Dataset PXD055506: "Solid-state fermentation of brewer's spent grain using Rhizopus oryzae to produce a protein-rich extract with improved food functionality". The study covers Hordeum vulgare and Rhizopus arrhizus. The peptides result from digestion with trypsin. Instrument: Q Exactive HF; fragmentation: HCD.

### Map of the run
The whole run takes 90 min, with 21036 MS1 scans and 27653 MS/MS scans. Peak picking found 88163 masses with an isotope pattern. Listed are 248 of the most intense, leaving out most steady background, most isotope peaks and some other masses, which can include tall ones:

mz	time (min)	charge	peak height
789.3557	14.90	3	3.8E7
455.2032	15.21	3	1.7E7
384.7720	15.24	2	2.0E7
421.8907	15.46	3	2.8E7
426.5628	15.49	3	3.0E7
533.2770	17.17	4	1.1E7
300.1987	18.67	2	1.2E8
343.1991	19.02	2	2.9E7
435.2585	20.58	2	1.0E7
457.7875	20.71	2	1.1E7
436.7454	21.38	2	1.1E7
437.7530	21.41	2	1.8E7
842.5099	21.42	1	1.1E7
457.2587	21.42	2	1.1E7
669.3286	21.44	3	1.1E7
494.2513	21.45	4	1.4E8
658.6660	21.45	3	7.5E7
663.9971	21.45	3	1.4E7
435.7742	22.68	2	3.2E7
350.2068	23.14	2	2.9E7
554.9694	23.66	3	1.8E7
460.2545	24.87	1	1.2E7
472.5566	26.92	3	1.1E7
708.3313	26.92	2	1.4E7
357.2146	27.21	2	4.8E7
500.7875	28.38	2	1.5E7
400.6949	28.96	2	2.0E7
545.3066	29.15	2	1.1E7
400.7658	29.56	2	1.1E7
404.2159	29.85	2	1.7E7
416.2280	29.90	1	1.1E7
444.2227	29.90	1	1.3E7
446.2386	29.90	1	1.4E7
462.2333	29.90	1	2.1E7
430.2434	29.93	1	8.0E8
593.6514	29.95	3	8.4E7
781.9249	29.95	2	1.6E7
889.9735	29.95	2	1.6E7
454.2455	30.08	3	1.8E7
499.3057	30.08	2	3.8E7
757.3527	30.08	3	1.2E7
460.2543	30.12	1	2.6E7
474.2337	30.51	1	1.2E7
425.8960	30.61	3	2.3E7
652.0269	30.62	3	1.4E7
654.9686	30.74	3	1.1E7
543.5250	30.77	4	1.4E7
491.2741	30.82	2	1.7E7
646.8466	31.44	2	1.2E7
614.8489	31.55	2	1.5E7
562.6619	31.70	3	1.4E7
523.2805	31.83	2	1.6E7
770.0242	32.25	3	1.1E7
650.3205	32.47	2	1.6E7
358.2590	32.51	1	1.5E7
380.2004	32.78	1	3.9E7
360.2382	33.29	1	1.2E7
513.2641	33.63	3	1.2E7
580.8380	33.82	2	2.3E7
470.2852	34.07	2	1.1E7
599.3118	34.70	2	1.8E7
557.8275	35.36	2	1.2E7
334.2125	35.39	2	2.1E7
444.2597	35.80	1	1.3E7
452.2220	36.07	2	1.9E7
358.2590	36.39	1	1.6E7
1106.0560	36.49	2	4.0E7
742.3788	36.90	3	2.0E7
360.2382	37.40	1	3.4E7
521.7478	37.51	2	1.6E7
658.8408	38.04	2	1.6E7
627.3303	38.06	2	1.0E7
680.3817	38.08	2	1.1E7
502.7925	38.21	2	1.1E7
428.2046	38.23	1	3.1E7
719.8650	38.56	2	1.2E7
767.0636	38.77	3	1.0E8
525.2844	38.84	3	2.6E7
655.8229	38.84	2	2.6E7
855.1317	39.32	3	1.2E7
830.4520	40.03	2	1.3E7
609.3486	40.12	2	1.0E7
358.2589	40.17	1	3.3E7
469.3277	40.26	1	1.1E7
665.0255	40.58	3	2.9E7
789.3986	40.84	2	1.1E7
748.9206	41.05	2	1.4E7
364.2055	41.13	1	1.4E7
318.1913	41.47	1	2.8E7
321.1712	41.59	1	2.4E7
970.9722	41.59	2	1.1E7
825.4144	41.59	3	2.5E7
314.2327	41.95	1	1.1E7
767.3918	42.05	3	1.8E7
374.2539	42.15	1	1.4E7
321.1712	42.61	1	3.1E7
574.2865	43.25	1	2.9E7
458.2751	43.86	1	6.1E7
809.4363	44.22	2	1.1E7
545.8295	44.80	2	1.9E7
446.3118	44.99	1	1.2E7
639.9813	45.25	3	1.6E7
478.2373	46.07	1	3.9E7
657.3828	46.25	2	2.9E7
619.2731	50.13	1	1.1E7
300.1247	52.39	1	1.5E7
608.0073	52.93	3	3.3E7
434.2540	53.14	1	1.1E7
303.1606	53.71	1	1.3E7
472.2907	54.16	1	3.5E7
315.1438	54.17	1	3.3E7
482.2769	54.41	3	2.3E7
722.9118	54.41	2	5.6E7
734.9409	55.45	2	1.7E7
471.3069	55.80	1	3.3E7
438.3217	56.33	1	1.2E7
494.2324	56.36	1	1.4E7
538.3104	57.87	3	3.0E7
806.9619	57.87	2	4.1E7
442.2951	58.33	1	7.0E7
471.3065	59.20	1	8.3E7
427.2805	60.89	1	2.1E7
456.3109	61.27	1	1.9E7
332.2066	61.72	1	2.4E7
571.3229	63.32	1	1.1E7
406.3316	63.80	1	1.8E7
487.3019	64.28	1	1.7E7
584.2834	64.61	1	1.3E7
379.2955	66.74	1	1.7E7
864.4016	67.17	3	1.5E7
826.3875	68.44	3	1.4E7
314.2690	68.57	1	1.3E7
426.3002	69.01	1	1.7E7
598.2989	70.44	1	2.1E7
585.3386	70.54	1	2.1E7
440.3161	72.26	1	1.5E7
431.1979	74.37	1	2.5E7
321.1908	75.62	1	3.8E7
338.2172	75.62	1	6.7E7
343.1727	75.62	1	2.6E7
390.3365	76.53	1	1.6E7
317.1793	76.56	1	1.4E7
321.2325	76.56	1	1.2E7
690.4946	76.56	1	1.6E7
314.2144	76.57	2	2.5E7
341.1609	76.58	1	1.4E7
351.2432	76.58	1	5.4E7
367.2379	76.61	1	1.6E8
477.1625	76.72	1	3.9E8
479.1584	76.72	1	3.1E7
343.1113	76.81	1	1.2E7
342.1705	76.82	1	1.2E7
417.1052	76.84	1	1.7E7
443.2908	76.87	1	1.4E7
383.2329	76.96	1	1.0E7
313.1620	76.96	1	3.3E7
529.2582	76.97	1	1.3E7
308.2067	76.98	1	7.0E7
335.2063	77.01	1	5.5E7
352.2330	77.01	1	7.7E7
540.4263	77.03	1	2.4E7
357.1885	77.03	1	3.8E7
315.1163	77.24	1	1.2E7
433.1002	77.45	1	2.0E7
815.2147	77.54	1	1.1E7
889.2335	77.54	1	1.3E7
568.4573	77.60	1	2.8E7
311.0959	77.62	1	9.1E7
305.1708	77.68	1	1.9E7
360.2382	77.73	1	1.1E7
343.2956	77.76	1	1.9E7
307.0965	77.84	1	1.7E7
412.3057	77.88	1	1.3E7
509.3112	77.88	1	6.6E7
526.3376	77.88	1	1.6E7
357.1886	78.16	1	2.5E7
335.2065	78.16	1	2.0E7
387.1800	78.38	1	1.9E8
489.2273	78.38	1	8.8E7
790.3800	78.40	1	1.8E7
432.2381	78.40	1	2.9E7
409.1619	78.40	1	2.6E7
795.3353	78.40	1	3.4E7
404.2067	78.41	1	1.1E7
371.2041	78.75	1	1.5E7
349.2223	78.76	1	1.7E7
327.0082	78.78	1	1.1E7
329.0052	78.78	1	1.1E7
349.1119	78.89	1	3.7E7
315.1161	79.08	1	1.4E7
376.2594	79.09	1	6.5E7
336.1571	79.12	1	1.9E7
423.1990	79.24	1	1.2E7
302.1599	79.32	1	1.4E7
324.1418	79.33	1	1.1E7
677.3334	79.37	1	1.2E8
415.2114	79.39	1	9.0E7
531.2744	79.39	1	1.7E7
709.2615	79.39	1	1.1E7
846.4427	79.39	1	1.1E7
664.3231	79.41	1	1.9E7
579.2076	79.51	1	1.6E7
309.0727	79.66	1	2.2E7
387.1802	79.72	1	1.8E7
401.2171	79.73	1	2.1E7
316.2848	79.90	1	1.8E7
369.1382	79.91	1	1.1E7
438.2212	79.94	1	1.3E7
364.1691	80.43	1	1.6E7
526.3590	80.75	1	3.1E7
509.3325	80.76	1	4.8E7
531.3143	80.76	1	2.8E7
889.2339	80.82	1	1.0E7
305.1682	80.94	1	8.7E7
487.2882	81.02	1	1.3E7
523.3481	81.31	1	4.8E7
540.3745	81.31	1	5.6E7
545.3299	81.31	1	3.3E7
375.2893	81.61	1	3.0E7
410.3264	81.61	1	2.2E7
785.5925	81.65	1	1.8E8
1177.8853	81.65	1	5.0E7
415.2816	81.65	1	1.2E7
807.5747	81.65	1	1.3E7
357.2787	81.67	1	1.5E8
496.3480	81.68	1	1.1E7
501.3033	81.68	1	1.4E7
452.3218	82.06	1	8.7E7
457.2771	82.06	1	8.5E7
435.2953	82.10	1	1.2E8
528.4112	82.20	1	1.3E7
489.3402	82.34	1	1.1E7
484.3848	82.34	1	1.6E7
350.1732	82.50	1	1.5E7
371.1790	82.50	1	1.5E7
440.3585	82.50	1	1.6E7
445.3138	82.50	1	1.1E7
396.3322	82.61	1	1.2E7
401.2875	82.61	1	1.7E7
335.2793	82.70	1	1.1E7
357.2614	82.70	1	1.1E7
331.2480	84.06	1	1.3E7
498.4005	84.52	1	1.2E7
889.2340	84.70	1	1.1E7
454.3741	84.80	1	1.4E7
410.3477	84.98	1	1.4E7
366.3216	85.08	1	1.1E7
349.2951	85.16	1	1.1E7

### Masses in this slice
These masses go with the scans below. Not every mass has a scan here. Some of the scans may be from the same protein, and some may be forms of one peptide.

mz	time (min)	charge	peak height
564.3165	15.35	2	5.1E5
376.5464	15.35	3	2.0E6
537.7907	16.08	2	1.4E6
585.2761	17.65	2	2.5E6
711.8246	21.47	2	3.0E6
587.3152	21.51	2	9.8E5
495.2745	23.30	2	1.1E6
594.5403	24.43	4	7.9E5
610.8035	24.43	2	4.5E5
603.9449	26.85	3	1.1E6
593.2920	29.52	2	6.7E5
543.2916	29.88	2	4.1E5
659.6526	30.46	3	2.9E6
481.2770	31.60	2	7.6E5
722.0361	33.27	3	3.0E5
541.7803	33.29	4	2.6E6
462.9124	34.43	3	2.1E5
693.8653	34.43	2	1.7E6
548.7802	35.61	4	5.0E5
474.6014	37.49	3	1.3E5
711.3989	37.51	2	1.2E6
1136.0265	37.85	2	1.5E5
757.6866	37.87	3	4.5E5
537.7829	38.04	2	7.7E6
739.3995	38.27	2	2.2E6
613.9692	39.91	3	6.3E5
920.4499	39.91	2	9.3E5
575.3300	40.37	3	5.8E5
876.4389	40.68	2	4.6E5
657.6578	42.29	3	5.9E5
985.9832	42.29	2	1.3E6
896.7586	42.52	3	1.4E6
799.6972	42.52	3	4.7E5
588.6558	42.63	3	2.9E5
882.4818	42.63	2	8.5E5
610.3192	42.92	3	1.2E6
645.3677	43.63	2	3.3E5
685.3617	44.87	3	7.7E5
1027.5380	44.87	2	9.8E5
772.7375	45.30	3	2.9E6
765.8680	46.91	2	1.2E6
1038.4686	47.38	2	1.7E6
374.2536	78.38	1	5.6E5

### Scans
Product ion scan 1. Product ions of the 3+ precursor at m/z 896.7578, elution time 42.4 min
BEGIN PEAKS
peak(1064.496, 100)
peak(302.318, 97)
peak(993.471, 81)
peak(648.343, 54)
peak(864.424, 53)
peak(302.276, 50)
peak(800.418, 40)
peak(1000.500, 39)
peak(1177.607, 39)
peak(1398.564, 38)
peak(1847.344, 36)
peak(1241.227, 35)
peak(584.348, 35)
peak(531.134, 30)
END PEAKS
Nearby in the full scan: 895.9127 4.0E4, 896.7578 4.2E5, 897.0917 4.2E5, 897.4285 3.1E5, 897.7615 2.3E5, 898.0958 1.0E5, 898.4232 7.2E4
Ranking:
  IENHQGVENFDDILAETDGVM[+15.9949]VAR, possible
From: Pyruvate kinase (G6F64_001962, A0A9P6XH74), if the peptide is right
Interpreted peaks: {"y6": 648.343, "y8 +TD": 864.424, "y9 +E": 993.471, "y10 +A": 1064.496, "y11 +L": 1177.607, "y6-CH4SO": 584.348, "y10-CH4SO": 1000.500}

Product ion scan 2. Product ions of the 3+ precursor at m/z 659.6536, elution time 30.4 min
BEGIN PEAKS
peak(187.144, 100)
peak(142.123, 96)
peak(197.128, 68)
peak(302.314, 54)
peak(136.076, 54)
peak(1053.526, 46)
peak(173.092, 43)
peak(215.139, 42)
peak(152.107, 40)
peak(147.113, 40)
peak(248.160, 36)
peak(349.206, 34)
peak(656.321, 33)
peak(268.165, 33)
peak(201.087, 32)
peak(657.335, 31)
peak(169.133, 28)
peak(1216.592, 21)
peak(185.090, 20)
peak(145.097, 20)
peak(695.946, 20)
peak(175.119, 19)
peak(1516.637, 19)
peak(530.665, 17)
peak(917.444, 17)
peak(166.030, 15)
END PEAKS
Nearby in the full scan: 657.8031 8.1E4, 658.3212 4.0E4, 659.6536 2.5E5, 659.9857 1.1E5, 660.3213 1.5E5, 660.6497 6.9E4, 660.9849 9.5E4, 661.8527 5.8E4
Ranking:
  LTAEQAM[+15.9949]YHFISGYTTK, probable
From: Phosphoenolpyruvate carboxykinase (ATP) (G6F64_004881, A0A9P6XBX0)
Interpreted peaks: {"y1 +K": 147.113, "y2 +T": 248.160, "y3 +T": 349.206, "y6 +SGY": 656.321, "y9 +HFI": 1053.526, "y10 +Y": 1216.592, "b2 +LT": 215.139, "b2-H2O": 197.128, "b3-H2O": 268.165, "a2": 187.144, "int TA-CO": 145.097, "int TA": 173.092, "int AE": 201.087, "Imm-Y": 136.076}

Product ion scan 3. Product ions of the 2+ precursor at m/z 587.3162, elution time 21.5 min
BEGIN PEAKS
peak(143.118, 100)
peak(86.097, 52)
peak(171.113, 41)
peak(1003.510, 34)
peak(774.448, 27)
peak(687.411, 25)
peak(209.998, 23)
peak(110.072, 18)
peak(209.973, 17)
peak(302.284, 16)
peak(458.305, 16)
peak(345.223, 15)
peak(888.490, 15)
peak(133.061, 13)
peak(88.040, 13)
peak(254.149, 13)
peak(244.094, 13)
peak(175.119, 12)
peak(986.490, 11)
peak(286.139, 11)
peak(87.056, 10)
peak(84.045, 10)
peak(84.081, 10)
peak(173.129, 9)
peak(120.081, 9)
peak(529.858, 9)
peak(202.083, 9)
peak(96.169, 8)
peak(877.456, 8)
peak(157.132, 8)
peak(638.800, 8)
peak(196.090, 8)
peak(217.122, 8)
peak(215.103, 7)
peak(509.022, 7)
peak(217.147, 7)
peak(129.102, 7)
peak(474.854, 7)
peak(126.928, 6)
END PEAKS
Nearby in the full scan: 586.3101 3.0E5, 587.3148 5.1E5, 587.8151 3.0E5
Ranking:
  AVDNSGTAIGLR, confident
From: Proteasome subunit alpha type (G6F51_010100, A0A9P6Y2B6)
Interpreted peaks: {"y1 +R": 175.119, "y3 +GL": 345.223, "y4 +I": 458.305, "y7 +GTA": 687.411, "y8 +S": 774.448, "y9 +N": 888.490, "y10 +D": 1003.510, "b2 +AV": 171.113, "b3 +D": 286.139, "y10-NH3": 986.490, "a2": 143.118, "int NS": 202.083, "int VD": 215.103, "Imm-L/I": 86.097, "Imm-N": 87.056, "Imm-D": 88.040}

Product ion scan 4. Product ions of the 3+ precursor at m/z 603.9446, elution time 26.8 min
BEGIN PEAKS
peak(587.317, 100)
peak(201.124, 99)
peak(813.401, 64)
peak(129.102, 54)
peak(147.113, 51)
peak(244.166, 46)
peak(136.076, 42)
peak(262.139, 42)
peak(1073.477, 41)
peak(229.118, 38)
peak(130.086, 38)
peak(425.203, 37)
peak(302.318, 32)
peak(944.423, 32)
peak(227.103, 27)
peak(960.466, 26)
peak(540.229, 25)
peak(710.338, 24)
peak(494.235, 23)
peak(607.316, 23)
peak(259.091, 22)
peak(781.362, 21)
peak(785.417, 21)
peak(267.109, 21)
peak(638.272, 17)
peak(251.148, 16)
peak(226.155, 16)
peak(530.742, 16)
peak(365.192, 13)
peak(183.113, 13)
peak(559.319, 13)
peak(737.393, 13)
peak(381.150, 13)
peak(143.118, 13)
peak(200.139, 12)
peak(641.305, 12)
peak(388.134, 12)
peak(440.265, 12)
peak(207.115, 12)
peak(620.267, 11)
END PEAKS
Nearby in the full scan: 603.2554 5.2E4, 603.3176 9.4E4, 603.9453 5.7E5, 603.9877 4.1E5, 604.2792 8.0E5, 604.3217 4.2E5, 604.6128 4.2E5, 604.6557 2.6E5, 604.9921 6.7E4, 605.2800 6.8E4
Ranking:
  VEEELHEYAGIDYDK, confident
From: Phosphoenolpyruvate carboxykinase (ATP) (G6F64_004881, A0A9P6XBX0)
Interpreted peaks: {"y1 +K": 147.113, "y2 +D": 262.139, "y3 +Y": 425.203, "y4 +D": 540.229, "y6 +GI": 710.338, "y9 +EYA": 1073.477, "b2 +VE": 229.118, "y1-H2O": 129.102, "y1-NH3": 130.086, "a2": 201.124, "int LH": 251.148, "int EE": 259.091, "int HE": 267.109, "int EEE": 388.134, "Imm-Y": 136.076}

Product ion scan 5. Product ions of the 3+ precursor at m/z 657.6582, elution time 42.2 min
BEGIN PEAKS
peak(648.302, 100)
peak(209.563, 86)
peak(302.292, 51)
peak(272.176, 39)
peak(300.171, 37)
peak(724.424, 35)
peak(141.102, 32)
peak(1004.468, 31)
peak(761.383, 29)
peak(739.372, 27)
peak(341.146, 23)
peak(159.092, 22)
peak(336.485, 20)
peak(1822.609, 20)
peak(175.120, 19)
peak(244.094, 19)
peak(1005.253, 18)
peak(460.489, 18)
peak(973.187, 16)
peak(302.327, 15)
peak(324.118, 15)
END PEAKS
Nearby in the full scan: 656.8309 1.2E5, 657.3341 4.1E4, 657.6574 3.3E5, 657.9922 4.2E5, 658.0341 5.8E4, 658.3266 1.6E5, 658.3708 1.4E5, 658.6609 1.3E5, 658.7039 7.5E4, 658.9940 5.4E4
Ranking:
  IWLDPNEVNEISNANSR, probable
From: Ribosomal protein L19 (G6F51_008875, A0A9P6Y5E7)
Interpreted peaks: {"y1 +R": 175.120, "y6": 648.302, "y7 +I": 761.383, "y9 +NE": 1004.468, "b2 +IW": 300.171, "b6": 739.372, "a2": 272.176, "int PNE": 341.146, "Imm-W": 159.092}

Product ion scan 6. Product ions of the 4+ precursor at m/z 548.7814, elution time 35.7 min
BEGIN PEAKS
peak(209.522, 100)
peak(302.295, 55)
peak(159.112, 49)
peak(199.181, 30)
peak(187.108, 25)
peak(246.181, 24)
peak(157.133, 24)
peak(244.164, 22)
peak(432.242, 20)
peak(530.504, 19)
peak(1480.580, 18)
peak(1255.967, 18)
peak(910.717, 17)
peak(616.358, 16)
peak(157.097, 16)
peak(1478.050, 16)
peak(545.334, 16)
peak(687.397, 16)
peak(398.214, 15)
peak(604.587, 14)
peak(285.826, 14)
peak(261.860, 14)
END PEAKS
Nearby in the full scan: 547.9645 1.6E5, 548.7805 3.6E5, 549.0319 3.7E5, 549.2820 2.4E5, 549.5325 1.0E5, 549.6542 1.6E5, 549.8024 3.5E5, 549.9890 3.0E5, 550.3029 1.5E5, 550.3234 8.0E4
Ranking:
  VSPEDDHFLHLSQAALGEVK, probable
From: Predicted protein (F2E457, Hordeum vulgare)
Interpreted peaks: {"y2 +VK": 246.181, "y4 +GE": 432.242, "y5 +L": 545.334, "y6 +A": 616.358, "y7 +A": 687.397, "b2 +VS": 187.108, "a2": 159.112, "int HFL": 398.214}

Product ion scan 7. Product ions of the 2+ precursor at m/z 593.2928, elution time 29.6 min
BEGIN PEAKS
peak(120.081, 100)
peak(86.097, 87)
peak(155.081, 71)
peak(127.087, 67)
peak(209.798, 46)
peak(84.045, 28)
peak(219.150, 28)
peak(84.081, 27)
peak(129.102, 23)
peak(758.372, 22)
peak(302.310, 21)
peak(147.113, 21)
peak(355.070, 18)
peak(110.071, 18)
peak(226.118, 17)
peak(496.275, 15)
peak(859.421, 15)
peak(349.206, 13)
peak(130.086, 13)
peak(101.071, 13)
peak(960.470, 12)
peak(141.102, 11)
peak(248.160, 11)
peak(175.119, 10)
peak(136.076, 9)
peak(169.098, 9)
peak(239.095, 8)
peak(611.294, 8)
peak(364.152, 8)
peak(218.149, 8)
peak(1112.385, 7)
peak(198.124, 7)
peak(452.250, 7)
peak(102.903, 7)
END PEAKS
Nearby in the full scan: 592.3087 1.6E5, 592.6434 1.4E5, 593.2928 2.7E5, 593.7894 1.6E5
Ranking:
  GPATTFDFTTK, confident
From: Alpha-amylase type B isozyme (AMY1.2, P04063, Hordeum vulgare) (or a close relative)
Interpreted peaks: {"y1 +K": 147.113, "y2 +T": 248.160, "y3 +T": 349.206, "y4 +F": 496.275, "y6 +FD": 758.372, "y7 +T": 859.421, "y8 +T": 960.470, "b2 +GP": 155.081, "b3 +A": 226.118, "y1-H2O": 129.102, "y1-NH3": 130.086, "a2": 127.087, "a3": 198.124, "int PA-CO": 141.102, "int PA": 169.098, "int TFD": 364.152, "Imm-K-NH3": 84.081, "Imm-F": 120.081}

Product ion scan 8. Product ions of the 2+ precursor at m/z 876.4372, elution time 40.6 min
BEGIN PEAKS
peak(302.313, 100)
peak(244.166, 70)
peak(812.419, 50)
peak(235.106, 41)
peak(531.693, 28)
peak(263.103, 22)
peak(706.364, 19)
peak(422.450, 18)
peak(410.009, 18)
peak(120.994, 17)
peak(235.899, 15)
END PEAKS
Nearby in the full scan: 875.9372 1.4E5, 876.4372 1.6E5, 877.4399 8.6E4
Ranking:
  DFIQENAQVAIYDPK via the M+1 peak, possible
From: UDP-glucose 6-dehydrogenase (G6F51_010883, A0A9P6Y0D8), if the peptide is right
Interpreted peaks: {"y2 +PK": 244.166, "y6": 706.364, "b2 +DF": 263.103, "a2": 235.106}

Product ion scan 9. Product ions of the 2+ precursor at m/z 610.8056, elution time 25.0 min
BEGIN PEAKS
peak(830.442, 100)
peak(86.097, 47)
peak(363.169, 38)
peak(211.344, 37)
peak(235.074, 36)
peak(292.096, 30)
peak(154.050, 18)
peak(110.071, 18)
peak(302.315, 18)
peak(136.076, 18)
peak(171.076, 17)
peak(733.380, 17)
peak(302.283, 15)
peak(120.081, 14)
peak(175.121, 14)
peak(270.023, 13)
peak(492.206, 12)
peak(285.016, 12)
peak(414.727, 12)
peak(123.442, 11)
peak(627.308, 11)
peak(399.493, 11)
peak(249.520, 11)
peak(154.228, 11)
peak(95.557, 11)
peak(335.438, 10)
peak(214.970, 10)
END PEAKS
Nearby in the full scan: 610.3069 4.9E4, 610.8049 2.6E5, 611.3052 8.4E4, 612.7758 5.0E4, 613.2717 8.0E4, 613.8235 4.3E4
Ranking:
  SM[+15.9949]GVPPVGFEGK, probable
From: Pyruvate decarboxylase (G6F51_003894, A0A9P7CDF0)
Interpreted peaks: {"y7": 733.380, "y8 +P": 830.442, "b2 +SM[+15.9949]": 235.074, "b3 +G": 292.096, "b2-CH4SO": 171.076, "Imm-F": 120.081}

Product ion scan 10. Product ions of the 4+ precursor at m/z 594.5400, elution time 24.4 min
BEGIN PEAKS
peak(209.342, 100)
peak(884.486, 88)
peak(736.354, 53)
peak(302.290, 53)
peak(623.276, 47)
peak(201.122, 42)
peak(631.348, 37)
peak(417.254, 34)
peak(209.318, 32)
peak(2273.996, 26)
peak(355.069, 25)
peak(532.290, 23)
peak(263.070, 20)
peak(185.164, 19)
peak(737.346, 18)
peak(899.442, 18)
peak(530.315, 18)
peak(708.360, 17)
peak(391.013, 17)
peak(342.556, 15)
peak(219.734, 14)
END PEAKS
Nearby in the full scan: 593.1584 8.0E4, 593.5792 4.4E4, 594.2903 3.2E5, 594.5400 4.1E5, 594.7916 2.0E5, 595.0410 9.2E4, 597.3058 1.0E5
Ranking:
  VEHEQIYM[+15.9949]DLSEPGVVDNRK via the M+1 peak, probable
From: UDP-glucose 6-dehydrogenase (G6F51_010883, A0A9P6Y0D8)
Interpreted peaks: {"y3 +NRK": 417.254, "y4 +D": 532.290, "y5 +V": 631.348, "y8 +PGV": 884.486, "b5": 623.276, "b6 +I": 736.354, "b7 +Y": 899.442, "a2": 201.122, "a6": 708.360, "int M[+15.9949]D": 263.070}

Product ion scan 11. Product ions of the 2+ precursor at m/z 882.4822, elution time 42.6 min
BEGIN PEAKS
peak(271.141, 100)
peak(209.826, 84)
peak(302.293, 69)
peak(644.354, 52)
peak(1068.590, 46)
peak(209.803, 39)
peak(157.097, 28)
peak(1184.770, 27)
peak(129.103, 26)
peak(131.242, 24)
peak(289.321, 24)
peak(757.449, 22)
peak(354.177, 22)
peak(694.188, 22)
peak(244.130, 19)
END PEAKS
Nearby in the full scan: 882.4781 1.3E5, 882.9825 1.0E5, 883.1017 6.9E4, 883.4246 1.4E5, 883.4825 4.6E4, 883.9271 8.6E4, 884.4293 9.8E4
Ranking:
  GVNLPNTPVDLPALSEK, probable
From: Pyruvate kinase (G6F64_001962, A0A9P6XH74)
Interpreted peaks: {"y6": 644.354, "y7 +L": 757.449, "y10 +PVD": 1068.590, "b2 +GV": 157.097, "b3 +N": 271.141, "a2": 129.103}

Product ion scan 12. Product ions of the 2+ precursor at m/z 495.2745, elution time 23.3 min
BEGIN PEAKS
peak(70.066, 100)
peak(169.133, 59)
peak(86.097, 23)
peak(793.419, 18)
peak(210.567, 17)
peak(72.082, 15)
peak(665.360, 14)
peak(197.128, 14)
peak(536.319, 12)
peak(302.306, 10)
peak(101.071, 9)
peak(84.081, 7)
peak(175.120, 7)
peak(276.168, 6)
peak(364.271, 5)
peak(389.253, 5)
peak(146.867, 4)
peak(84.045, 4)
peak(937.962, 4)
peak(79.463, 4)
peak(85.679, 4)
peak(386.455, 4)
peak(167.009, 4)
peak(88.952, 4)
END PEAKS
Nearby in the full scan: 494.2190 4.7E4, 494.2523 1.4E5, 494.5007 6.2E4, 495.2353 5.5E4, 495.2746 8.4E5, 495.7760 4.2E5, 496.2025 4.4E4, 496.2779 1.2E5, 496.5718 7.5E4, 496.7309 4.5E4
Ranking:
  PVQEFITR, confident
From: Pyruvate decarboxylase (G6F51_003894, A0A9P7CDF0)
Interpreted peaks: {"y1 +R": 175.120, "y2 +T": 276.168, "y3 +I": 389.253, "y4 +F": 536.319, "y5 +E": 665.360, "y6 +Q": 793.419, "b2 +PV": 197.128, "a2": 169.133, "Imm-P": 70.066, "Imm-V": 72.082, "Imm-E-H2O": 84.045, "Imm-L/I": 86.097, "Imm-Q": 101.071}

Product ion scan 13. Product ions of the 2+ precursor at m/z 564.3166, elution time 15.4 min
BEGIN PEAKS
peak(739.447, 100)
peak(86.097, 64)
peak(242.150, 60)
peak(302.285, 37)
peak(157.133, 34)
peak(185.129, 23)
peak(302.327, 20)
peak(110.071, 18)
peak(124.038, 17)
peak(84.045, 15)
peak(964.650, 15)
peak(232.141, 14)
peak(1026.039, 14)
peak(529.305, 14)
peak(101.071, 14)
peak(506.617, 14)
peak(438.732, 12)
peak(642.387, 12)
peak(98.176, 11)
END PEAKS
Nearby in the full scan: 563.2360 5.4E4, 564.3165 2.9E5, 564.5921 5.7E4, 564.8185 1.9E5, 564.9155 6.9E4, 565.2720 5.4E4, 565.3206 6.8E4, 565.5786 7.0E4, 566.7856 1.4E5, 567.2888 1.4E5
Ranking:
  ALGM[+15.9949]PLERPK, confident
From: Citrate synthase (G6F64_010033, A0A9P6X233)
Interpreted peaks: {"y4": 529.305, "y5 +L": 642.387, "y6 +P": 739.447, "b2 +AL": 185.129, "b3 +G": 242.150, "a2": 157.133, "Imm-E-H2O": 84.045, "Imm-L/I": 86.097}

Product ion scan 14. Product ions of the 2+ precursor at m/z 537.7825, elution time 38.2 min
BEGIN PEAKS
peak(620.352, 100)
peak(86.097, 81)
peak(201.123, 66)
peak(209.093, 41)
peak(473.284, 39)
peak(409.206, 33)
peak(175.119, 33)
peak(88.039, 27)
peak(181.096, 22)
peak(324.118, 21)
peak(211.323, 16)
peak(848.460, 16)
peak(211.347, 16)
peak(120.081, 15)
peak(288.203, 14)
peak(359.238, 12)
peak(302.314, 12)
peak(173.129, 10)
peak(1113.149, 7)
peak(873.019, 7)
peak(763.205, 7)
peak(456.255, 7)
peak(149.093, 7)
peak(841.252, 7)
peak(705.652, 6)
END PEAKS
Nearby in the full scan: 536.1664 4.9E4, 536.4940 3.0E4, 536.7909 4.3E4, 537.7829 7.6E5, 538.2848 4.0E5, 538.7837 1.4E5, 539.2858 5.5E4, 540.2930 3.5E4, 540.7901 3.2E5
Ranking:
  EPDIFNAIR, confident
From: Phosphoenolpyruvate carboxykinase (ATP) (G6F64_004881, A0A9P6XBX0)
Interpreted peaks: {"y1 +R": 175.119, "y2 +I": 288.203, "y3 +A": 359.238, "y4 +N": 473.284, "y5 +F": 620.352, "y7 +DI": 848.460, "y4-NH3": 456.255, "b2-H2O": 209.093, "b3-H2O": 324.118, "Imm-L/I": 86.097, "Imm-D": 88.039, "Imm-F": 120.081}

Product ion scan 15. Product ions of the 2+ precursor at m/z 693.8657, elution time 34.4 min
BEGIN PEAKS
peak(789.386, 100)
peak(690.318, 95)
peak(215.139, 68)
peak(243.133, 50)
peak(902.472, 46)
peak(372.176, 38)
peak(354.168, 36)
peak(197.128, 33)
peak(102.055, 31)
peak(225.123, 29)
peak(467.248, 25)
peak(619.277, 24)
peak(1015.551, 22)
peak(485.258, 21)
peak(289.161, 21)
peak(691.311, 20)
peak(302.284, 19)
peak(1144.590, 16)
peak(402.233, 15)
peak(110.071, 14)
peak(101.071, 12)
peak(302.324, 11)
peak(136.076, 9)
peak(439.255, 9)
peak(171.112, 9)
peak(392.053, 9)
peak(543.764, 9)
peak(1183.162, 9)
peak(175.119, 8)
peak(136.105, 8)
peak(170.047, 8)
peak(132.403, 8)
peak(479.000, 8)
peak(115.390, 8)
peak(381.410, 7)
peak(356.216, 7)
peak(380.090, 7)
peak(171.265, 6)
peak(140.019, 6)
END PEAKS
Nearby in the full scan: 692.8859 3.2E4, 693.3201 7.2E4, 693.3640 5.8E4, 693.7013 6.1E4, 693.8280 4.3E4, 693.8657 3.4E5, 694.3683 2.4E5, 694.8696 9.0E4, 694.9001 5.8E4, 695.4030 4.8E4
Ranking:
  ELELLVANSENR, confident
From: Pyruvate decarboxylase (G6F51_003894, A0A9P7CDF0)
Interpreted peaks: {"y1 +R": 175.119, "y2 +N": 289.161, "y5 +NSE": 619.277, "y6 +A": 690.318, "y7 +V": 789.386, "y8 +L": 902.472, "y9 +L": 1015.551, "y10 +E": 1144.590, "b2 +EL": 243.133, "b3 +E": 372.176, "b4 +L": 485.258, "b2-H2O": 225.123, "b3-H2O": 354.168, "b4-H2O": 467.248, "a1": 102.055, "a2": 215.139, "int VA": 171.112, "int LEL": 356.216}

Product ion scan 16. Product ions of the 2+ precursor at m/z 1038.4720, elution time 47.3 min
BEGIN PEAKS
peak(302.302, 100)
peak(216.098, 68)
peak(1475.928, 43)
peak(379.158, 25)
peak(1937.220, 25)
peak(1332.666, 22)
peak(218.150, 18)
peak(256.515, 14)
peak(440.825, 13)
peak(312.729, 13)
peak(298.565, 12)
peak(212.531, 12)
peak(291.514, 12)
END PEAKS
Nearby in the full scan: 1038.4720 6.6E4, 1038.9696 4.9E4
Ranking:
  SQYWDPTFEDTM[+15.9949]DLIAK, possible
From: Citrate synthase (G6F64_010033, A0A9P6X233), if the peptide is right
Interpreted peaks: {"y2 +AK": 218.150, "b2 +SQ": 216.098, "b3 +Y": 379.158, "y12-CH4SO": 1332.666}

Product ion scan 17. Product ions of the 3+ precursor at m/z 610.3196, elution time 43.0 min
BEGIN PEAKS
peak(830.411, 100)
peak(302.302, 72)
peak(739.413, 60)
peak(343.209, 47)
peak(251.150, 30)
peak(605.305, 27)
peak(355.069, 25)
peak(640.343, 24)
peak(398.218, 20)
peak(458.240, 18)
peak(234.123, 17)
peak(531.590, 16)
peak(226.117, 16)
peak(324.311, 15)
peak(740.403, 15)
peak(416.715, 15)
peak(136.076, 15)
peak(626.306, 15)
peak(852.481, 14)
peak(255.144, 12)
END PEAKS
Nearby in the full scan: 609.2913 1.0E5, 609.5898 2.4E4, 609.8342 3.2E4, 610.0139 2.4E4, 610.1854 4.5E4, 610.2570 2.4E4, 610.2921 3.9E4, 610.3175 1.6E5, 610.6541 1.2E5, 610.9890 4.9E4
Ranking:
  IHFLEVIM[+15.9949]PQFDAPR, confident
From: Pyruvate decarboxylase (G6F51_003894, A0A9P7CDF0)
Interpreted peaks: {"y3 +APR": 343.209, "y4 +D": 458.240, "y5 +F": 605.305, "y7 +PQ": 830.411, "b2 +IH": 251.150, "b3 +F": 398.218, "b5 +LE": 640.343, "b6 +V": 739.413, "y2-NH3": 255.144, "int PQ": 226.117}

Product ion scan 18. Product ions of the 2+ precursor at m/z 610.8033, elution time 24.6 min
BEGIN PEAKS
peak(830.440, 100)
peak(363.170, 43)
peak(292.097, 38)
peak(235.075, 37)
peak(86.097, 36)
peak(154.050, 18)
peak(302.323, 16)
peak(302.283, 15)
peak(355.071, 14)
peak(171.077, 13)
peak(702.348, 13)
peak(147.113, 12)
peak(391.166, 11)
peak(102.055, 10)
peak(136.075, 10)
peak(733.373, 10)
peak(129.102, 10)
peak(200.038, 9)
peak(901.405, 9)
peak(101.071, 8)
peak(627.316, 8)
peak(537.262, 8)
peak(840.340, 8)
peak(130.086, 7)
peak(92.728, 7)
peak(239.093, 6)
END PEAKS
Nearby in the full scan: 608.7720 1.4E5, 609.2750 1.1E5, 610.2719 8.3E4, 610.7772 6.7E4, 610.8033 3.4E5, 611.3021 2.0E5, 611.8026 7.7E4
Same precursor as scan 9 and at about the same time. The peaks in common include that scan's b2, b3 and y8.
Ranking:
  SM[+15.9949]GVPPVGFEGK, probable
From: Pyruvate decarboxylase (G6F51_003894, A0A9P7CDF0)
Interpreted peaks: {"y1 +K": 147.113, "y5": 537.262, "y8 +PPV": 830.440, "b2 +SM[+15.9949]": 235.075, "b3 +G": 292.097, "b4 +V": 391.166, "y1-H2O": 129.102, "y1-NH3": 130.086, "b2-CH4SO": 171.077, "a4": 363.170, "int PPVGFE": 627.316, "Imm-E": 102.055}

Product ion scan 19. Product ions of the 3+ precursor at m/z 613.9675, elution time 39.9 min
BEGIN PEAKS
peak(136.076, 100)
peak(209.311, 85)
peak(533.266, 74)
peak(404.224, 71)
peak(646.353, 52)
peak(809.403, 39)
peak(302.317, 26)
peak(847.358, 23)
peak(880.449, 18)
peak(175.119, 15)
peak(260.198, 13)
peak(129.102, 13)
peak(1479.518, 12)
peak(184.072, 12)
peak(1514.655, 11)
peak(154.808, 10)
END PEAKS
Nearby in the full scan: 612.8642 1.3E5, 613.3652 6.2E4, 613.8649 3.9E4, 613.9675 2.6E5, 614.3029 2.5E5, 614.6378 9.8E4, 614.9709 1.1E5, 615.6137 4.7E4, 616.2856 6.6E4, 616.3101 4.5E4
Ranking:
  SGLGAGM[+15.9949]AADLAYIEGATR, probable
From: UDP-glucose 6-dehydrogenase (G6F51_010883, A0A9P6Y0D8)
Interpreted peaks: {"y1 +R": 175.119, "y4 +GAT": 404.224, "y5 +E": 533.266, "y6 +I": 646.353, "y8 +AY": 880.449, "b10": 847.358, "Imm-Y": 136.076}

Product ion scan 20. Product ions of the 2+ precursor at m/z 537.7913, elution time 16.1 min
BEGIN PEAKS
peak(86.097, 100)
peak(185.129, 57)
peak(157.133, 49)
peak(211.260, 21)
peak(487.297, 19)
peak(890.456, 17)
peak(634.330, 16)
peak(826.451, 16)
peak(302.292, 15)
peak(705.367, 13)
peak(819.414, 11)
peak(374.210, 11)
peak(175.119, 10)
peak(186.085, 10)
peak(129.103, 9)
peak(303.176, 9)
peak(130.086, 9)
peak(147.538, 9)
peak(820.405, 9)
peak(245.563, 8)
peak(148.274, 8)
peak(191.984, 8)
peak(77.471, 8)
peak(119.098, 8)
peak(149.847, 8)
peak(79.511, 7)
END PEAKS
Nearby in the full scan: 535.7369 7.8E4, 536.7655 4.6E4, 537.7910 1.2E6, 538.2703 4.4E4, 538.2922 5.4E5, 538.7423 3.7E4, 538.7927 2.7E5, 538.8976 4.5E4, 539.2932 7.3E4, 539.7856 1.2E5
Ranking:
  LAANAM[+15.9949]LAQR, confident
From: UDP-glucose 6-dehydrogenase (G6F51_010883, A0A9P6Y0D8)
Interpreted peaks: {"y1 +R": 175.119, "y2 +Q": 303.176, "y3 +A": 374.210, "y4 +L": 487.297, "y5 +M[+15.9949]": 634.330, "y6 +A": 705.367, "y7 +N": 819.414, "y8 +A": 890.456, "b2 +LA": 185.129, "y8-CH4SO": 826.451, "a2": 157.133, "int AN": 186.085, "Imm-L/I": 86.097}

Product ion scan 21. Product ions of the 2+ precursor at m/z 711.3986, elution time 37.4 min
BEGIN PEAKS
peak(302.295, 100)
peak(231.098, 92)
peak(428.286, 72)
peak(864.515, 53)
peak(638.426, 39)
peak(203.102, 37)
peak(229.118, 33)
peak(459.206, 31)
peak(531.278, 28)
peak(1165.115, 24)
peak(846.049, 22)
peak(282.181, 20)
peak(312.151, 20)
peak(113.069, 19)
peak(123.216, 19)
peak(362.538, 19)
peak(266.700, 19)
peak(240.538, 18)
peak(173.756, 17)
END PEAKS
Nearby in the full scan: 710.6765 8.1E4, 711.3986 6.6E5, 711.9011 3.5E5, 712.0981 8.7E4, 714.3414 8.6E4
Ranking:
  TEVEVPEPIPALK, probable
From: a variant or close relative of Pyruvate decarboxylase (G6F51_003894, A0A9P7CDF0)
Interpreted peaks: {"y4": 428.286, "y6 +PI": 638.426, "y8 +PE": 864.515, "b2 +TE": 231.098, "b4 +VE": 459.206, "b3-H2O": 312.151, "a2": 203.102, "int EV": 229.118, "int IPA": 282.181}

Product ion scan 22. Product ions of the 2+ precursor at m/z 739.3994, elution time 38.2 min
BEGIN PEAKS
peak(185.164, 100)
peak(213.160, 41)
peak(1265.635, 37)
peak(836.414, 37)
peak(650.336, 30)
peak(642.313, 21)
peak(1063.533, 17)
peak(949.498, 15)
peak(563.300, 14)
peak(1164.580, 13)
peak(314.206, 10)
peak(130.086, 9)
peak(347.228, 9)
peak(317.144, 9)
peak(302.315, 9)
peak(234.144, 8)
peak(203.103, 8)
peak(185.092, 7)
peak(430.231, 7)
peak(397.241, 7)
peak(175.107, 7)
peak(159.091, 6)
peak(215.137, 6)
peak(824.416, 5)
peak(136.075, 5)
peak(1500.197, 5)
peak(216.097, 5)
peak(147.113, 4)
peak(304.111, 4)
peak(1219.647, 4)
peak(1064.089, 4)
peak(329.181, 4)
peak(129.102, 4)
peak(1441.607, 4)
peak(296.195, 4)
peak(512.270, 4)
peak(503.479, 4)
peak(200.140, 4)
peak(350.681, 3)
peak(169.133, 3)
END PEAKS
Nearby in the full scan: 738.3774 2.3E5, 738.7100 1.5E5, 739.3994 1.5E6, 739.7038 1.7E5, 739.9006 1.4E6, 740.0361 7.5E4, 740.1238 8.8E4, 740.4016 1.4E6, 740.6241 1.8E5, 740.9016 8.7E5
Ranking:
  VITTNLWSSELSK, confident
From: UDP-glucose 6-dehydrogenase (G6F51_010883, A0A9P6Y0D8)
Interpreted peaks: {"y1 +K": 147.113, "y2 +S": 234.144, "y3 +L": 347.228, "y5 +SE": 563.300, "y6 +S": 650.336, "y7 +W": 836.414, "y8 +L": 949.498, "y9 +N": 1063.533, "y10 +T": 1164.580, "y11 +T": 1265.635, "b2 +VI": 213.160, "b3 +T": 314.206, "y1-H2O": 129.102, "y1-NH3": 130.086, "b3-H2O": 296.195, "b4-H2O": 397.241, "b5-NH3": 512.270, "a2": 185.164, "int TT-CO": 175.107, "int TT-H2O": 185.092, "int TT": 203.103, "int IT": 215.137, "int TN": 216.097, "int SSE": 304.111, "int TTN": 317.144, "int TNL": 329.181, "int ITTN": 430.231, "Imm-W": 159.091}

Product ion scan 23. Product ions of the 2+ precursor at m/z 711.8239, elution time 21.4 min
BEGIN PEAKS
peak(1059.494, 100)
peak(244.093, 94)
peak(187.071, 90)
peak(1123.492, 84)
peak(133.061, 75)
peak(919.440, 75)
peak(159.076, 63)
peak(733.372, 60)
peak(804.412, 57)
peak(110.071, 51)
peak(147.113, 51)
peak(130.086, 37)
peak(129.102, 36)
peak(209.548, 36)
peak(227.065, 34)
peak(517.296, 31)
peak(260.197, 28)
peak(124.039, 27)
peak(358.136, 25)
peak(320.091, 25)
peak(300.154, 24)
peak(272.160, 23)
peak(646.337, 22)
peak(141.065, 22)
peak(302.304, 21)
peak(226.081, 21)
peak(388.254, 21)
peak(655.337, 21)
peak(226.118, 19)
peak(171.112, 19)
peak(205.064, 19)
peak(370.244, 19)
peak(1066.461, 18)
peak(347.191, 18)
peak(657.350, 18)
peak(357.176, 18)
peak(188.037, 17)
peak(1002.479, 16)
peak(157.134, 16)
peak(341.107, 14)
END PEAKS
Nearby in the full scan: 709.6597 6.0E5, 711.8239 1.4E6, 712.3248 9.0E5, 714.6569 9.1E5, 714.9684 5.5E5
Ranking:
  DAIGM[+15.9949]DASEEQIK, confident
From: Citrate synthase (G6F64_010033, A0A9P6X233)
Interpreted peaks: {"y1 +K": 147.113, "y2 +I": 260.197, "y3 +Q": 388.254, "y4 +E": 517.296, "y5 +E": 646.337, "y6 +S": 733.372, "y7 +A": 804.412, "y8 +D": 919.440, "y9 +M[+15.9949]": 1066.461, "y10 +G": 1123.492, "b2 +DA": 187.071, "b3 +I": 300.154, "b4 +G": 357.176, "y1-H2O": 129.102, "y1-NH3": 130.086, "y3-H2O": 370.244, "y9-CH4SO": 1002.479, "y10-CH4SO": 1059.494, "a2": 159.076, "a3": 272.160, "int IG": 171.112, "int GM[+15.9949]": 205.064, "int GM[+15.9949]D": 320.091}

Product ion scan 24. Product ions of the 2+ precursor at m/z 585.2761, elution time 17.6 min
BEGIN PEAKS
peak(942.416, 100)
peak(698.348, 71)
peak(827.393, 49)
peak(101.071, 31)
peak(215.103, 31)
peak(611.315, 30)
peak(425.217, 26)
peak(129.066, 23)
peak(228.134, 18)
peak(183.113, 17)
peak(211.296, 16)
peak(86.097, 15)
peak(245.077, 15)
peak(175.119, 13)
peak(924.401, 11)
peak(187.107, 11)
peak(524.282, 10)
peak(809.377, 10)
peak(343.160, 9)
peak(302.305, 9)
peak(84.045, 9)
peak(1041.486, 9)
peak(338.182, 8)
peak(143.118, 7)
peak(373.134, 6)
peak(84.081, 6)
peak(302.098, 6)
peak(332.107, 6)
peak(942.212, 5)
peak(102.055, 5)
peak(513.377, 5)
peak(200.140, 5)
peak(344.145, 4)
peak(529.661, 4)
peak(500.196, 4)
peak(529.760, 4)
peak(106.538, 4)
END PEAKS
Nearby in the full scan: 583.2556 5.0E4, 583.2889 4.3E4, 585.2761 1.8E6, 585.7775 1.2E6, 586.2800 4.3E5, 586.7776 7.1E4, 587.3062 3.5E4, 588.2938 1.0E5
Ranking:
  GAVDESSVSYR, confident
From: a variant or close relative of Pyruvate decarboxylase (G6F51_003894, A0A9P7CDF0)
Interpreted peaks: {"y1 +R": 175.119, "y2 +Y": 338.182, "y3 +S": 425.217, "y4 +V": 524.282, "y5 +S": 611.315, "y6 +S": 698.348, "y7 +E": 827.393, "y8 +D": 942.416, "y9 +V": 1041.486, "b2 +GA": 129.066, "b3 +V": 228.134, "b4 +D": 343.160, "y7-H2O": 809.377, "y8-H2O": 924.401, "a2": 101.071, "a3": 200.140, "int SV": 187.107, "int VD": 215.103, "int DE": 245.077, "int DES": 332.107, "int VDE": 344.145, "Imm-E-H2O": 84.045, "Imm-E": 102.055}

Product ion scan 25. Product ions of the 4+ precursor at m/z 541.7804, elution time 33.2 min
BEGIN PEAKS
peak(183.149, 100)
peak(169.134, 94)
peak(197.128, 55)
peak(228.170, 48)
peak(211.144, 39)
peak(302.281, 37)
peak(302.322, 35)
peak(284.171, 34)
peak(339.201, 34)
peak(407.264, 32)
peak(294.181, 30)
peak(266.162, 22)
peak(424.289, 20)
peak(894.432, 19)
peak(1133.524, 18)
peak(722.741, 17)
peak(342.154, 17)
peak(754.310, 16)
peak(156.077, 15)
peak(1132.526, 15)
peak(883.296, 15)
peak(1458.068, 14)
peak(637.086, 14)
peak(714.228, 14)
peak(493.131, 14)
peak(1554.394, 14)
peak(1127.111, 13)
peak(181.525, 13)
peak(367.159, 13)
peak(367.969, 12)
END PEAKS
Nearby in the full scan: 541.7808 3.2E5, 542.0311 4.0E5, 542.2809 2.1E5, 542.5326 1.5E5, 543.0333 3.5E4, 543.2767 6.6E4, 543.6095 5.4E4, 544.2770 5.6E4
Ranking:
  PVPIQPGTEITHNYFWHK, probable
From: Pyruvate decarboxylase (G6F51_003894, A0A9P7CDF0)
Interpreted peaks: {"y2 +HK": 284.171, "y6": 894.432, "y8 +TH": 1132.526, "b2 +PV": 197.128, "b3 +P": 294.181, "b4 +I": 407.264, "y2-H2O": 266.162, "a2": 169.134, "int PIQ": 339.201, "y8 isotope": 1133.524}

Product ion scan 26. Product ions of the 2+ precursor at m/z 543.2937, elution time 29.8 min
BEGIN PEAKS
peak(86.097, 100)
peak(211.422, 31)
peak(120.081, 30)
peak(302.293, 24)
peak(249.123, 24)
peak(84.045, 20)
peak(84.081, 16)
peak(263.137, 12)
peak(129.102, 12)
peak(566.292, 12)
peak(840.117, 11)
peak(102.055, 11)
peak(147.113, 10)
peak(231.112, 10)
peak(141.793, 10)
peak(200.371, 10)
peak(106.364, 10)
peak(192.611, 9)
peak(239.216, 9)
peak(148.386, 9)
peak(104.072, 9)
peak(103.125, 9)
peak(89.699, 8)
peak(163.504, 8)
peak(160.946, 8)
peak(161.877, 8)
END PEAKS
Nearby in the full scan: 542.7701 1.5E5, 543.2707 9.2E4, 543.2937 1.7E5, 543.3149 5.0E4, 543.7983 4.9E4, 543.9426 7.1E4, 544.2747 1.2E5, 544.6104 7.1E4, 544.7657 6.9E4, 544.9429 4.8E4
Ranking: none found

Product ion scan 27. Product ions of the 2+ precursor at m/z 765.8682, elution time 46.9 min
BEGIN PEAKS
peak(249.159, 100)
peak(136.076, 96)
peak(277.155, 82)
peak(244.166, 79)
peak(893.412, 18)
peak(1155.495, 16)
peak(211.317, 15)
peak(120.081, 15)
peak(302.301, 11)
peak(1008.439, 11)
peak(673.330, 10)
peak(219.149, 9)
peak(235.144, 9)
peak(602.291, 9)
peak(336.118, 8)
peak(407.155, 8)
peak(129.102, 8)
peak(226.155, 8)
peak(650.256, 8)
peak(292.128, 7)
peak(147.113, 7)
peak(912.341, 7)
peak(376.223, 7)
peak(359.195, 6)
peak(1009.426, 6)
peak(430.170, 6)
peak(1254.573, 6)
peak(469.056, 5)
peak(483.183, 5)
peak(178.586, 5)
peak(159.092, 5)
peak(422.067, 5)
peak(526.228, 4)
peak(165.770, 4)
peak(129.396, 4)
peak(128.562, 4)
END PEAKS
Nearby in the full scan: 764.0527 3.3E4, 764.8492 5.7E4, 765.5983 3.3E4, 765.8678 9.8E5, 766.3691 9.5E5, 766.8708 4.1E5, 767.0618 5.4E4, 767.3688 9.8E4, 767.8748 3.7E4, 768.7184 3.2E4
Ranking:
  LYVFDGYAGWDPK, confident
From: Phosphoenolpyruvate carboxykinase (ATP) (G6F64_004881, A0A9P6XBX0)
Interpreted peaks: {"y1 +K": 147.113, "y2 +P": 244.166, "y3 +D": 359.195, "y5 +GW": 602.291, "y6 +A": 673.330, "y8 +GY": 893.412, "y9 +D": 1008.439, "y10 +F": 1155.495, "y11 +V": 1254.573, "b2 +LY": 277.155, "b3 +V": 376.223, "y1-H2O": 129.102, "y2-H2O": 226.155, "a2": 249.159, "int GYA": 292.128, "int DGY": 336.118, "int DGYA": 407.155, "int AGWD": 430.170, "int FDGY": 483.183, "Imm-F": 120.081, "Imm-Y": 136.076, "Imm-W": 159.092}

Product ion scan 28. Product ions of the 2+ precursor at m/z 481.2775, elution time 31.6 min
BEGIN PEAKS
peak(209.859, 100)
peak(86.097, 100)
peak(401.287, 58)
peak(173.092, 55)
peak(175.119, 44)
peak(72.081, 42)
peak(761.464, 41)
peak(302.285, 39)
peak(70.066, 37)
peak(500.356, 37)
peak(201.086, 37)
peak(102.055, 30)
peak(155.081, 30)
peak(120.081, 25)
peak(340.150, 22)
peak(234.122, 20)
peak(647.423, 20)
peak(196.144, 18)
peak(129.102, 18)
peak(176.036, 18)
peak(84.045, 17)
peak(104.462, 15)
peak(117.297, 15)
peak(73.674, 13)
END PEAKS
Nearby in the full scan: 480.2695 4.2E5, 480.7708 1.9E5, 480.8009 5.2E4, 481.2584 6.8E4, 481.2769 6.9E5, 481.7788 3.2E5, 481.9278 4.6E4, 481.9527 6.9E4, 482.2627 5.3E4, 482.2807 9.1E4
Ranking:
  AENFVILR, confident
From: Actin-related protein 2/3 complex subunit 4 (G6F64_001568, A0A9P6XIA5)
Interpreted peaks: {"y1 +R": 175.119, "y3 +IL": 401.287, "y4 +V": 500.356, "y5 +F": 647.423, "y6 +N": 761.464, "b2 +AE": 201.086, "a2": 173.092, "Imm-V": 72.081, "Imm-E-H2O": 84.045, "Imm-L/I": 86.097, "Imm-E": 102.055, "Imm-F": 120.081}

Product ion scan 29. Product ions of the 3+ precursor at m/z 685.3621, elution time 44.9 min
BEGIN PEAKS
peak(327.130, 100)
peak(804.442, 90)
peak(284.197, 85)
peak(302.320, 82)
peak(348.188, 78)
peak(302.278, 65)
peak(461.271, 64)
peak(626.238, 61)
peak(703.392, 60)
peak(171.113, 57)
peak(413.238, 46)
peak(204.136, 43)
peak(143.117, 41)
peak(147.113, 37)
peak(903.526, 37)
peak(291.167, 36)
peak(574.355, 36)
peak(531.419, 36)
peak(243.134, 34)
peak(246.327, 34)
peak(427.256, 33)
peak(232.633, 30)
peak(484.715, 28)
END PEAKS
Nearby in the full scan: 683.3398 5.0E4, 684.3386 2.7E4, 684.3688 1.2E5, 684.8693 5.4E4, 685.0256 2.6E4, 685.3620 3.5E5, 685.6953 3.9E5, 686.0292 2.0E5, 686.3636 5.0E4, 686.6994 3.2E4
Ranking:
  VAILEPNDPSDVTEIIGSGK, confident
From: 4-amino-5-hydroxymethyl-2-methylpyrimidine phosphate synthase (G6F51_008606, A0A9P6Y5Z5)
Interpreted peaks: {"y1 +K": 147.113, "y2 +G": 204.136, "y3 +S": 291.167, "y4 +G": 348.188, "y5 +I": 461.271, "y6 +I": 574.355, "y7 +E": 703.392, "y8 +T": 804.442, "y9 +V": 903.526, "b2 +VA": 171.113, "b3 +I": 284.197, "a2": 143.117, "int LE": 243.134, "int PND": 327.130, "int EIIG": 413.238, "int AILE": 427.256, "int PNDPSD": 626.238}

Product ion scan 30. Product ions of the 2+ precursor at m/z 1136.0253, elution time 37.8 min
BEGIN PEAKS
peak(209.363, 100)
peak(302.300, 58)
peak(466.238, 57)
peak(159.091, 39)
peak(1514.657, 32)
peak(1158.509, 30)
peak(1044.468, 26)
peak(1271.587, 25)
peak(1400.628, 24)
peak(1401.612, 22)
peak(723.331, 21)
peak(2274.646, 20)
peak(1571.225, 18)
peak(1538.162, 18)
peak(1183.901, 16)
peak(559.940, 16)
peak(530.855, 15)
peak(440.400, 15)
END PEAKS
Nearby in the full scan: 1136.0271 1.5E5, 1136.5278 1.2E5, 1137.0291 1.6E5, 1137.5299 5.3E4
Ranking:
  LTWGNNANELNASYAADGYAR, probable
From: Pyruvate decarboxylase (G6F51_003894, A0A9P7CDF0)
Interpreted peaks: {"y4": 466.238, "y7 +AAD": 723.331, "y10 +ASY": 1044.468, "y11 +N": 1158.509, "y12 +L": 1271.587, "y13 +E": 1400.628, "y14 +N": 1514.657, "Imm-W": 159.091}

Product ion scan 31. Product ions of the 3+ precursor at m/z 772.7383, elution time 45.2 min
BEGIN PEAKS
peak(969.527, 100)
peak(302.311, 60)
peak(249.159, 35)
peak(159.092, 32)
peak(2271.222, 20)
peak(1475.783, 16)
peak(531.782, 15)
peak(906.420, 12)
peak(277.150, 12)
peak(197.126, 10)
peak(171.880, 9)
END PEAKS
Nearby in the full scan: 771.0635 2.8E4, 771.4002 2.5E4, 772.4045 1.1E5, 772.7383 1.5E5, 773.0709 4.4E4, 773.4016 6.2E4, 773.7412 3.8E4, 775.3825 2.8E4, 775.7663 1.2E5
Ranking:
  YLWDTLNGGQVVPGYGHAVLR via the M+1 peak, possible
From: Citrate synthase (G6F64_010033, A0A9P6X233), if the peptide is right
Interpreted peaks: {"y9": 969.527, "b2 +YL": 277.150, "b7": 906.420, "a2": 249.159, "Imm-W": 159.092}

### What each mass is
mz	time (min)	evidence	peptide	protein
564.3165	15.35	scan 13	ALGM[+15.9949]PLERPK	Citrate synthase (A0A9P6X233)
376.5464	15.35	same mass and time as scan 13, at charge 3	ALGM[+15.9949]PLERPK	Citrate synthase (A0A9P6X233)
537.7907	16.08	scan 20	LAANAM[+15.9949]LAQR	UDP-glucose 6-dehydrogenase (A0A9P6Y0D8)
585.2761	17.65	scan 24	GAVDESSVSYR	a variant or close relative of Pyruvate decarboxylase (A0A9P7CDF0)
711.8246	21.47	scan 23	DAIGM[+15.9949]DASEEQIK	Citrate synthase (A0A9P6X233)
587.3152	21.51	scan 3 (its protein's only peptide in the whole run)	AVDNSGTAIGLR	Proteasome subunit alpha type (A0A9P6Y2B6) (rests on one peptide)
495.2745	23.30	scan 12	PVQEFITR	Pyruvate decarboxylase (A0A9P7CDF0)
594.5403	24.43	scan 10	VEHEQIYM[+15.9949]DLSEPGVVDNRK via the M+1 peak	UDP-glucose 6-dehydrogenase (A0A9P6Y0D8)
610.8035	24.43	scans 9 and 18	SM[+15.9949]GVPPVGFEGK	Pyruvate decarboxylase (A0A9P7CDF0)
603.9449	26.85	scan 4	VEEELHEYAGIDYDK	Phosphoenolpyruvate carboxykinase (ATP) (A0A9P6XBX0)
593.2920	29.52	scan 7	GPATTFDFTTK	AMY1.2 (or a close relative)
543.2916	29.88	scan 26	not assigned	-
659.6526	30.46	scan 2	LTAEQAM[+15.9949]YHFISGYTTK	Phosphoenolpyruvate carboxykinase (ATP) (A0A9P6XBX0)
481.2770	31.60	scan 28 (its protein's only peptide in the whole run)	AENFVILR	Actin-related protein 2/3 complex subunit 4 (A0A9P6XIA5) (rests on one peptide)
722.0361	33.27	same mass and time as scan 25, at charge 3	PVPIQPGTEITHNYFWHK	Pyruvate decarboxylase (A0A9P7CDF0)
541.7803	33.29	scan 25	PVPIQPGTEITHNYFWHK	Pyruvate decarboxylase (A0A9P7CDF0)
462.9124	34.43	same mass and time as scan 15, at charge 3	ELELLVANSENR	Pyruvate decarboxylase (A0A9P7CDF0)
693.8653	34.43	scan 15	ELELLVANSENR	Pyruvate decarboxylase (A0A9P7CDF0)
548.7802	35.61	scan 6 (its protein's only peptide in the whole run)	VSPEDDHFLHLSQAALGEVK	Predicted protein (F2E457) (rests on one peptide)
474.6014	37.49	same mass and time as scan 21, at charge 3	TEVEVPEPIPALK	a variant or close relative of Pyruvate decarboxylase (A0A9P7CDF0)
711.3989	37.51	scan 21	TEVEVPEPIPALK	a variant or close relative of Pyruvate decarboxylase (A0A9P7CDF0)
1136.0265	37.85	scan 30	LTWGNNANELNASYAADGYAR	Pyruvate decarboxylase (A0A9P7CDF0)
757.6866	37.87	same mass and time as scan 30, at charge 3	LTWGNNANELNASYAADGYAR	Pyruvate decarboxylase (A0A9P7CDF0)
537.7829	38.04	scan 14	EPDIFNAIR	Phosphoenolpyruvate carboxykinase (ATP) (A0A9P6XBX0)
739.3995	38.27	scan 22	VITTNLWSSELSK	UDP-glucose 6-dehydrogenase (A0A9P6Y0D8)
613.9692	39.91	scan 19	SGLGAGM[+15.9949]AADLAYIEGATR	UDP-glucose 6-dehydrogenase (A0A9P6Y0D8)
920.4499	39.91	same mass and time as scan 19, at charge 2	SGLGAGM[+15.9949]AADLAYIEGATR	UDP-glucose 6-dehydrogenase (A0A9P6Y0D8)
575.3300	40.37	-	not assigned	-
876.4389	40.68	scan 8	DFIQENAQVAIYDPK via the M+1 peak (uncertain)	UDP-glucose 6-dehydrogenase (A0A9P6Y0D8), if the peptide is right
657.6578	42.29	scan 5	IWLDPNEVNEISNANSR	Ribosomal protein L19 (A0A9P6Y5E7)
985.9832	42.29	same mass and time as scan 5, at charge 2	IWLDPNEVNEISNANSR	Ribosomal protein L19 (A0A9P6Y5E7)
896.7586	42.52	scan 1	IENHQGVENFDDILAETDGVM[+15.9949]VAR (uncertain)	Pyruvate kinase (A0A9P6XH74), if the peptide is right
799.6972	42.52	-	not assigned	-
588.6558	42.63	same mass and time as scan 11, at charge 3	GVNLPNTPVDLPALSEK	Pyruvate kinase (A0A9P6XH74)
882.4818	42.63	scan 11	GVNLPNTPVDLPALSEK	Pyruvate kinase (A0A9P6XH74)
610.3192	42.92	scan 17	IHFLEVIM[+15.9949]PQFDAPR	Pyruvate decarboxylase (A0A9P7CDF0)
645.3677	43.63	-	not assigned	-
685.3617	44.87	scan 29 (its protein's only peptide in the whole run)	VAILEPNDPSDVTEIIGSGK	4-amino-5-hydroxymethyl-2-methylpyrimidine phosphate synthase (A0A9P6Y5Z5) (rests on one peptide)
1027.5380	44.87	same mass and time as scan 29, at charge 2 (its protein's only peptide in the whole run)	VAILEPNDPSDVTEIIGSGK	4-amino-5-hydroxymethyl-2-methylpyrimidine phosphate synthase (A0A9P6Y5Z5) (rests on one peptide)
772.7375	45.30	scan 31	YLWDTLNGGQVVPGYGHAVLR via the M+1 peak (uncertain)	Citrate synthase (A0A9P6X233), if the peptide is right
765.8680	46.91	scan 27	LYVFDGYAGWDPK	Phosphoenolpyruvate carboxykinase (ATP) (A0A9P6XBX0)
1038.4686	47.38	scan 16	SQYWDPTFEDTM[+15.9949]DLIAK (uncertain)	Citrate synthase (A0A9P6X233), if the peptide is right
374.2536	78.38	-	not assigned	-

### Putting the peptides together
- Scans 2, 4, 14 and 27: 4 peptides of Phosphoenolpyruvate carboxykinase (ATP) (G6F64_004881, A0A9P6XBX0). These scans cover residues 24-38, 127-139, 306-314 and 383-399 of its 553 residues.
- Scans 9, 12, 15, 17, 18, 21, 24, 25 and 30: 8 peptides of Pyruvate decarboxylase (G6F51_003894, A0A9P7CDF0) or of its close relatives.
- Scans 10, 19, 20 and 22: 4 peptides of UDP-glucose 6-dehydrogenase (G6F51_010883, A0A9P6Y0D8). These scans cover residues 96-114, 208-230 and 371-390 of its 472 residues. Scan 8 may belong here too.
- Scans 13 and 23: 2 peptides of Citrate synthase (G6F64_010033, A0A9P6X233). These scans cover residues 325-337 and 449-458 of its 472 residues. Scans 16 and 31 may belong here too.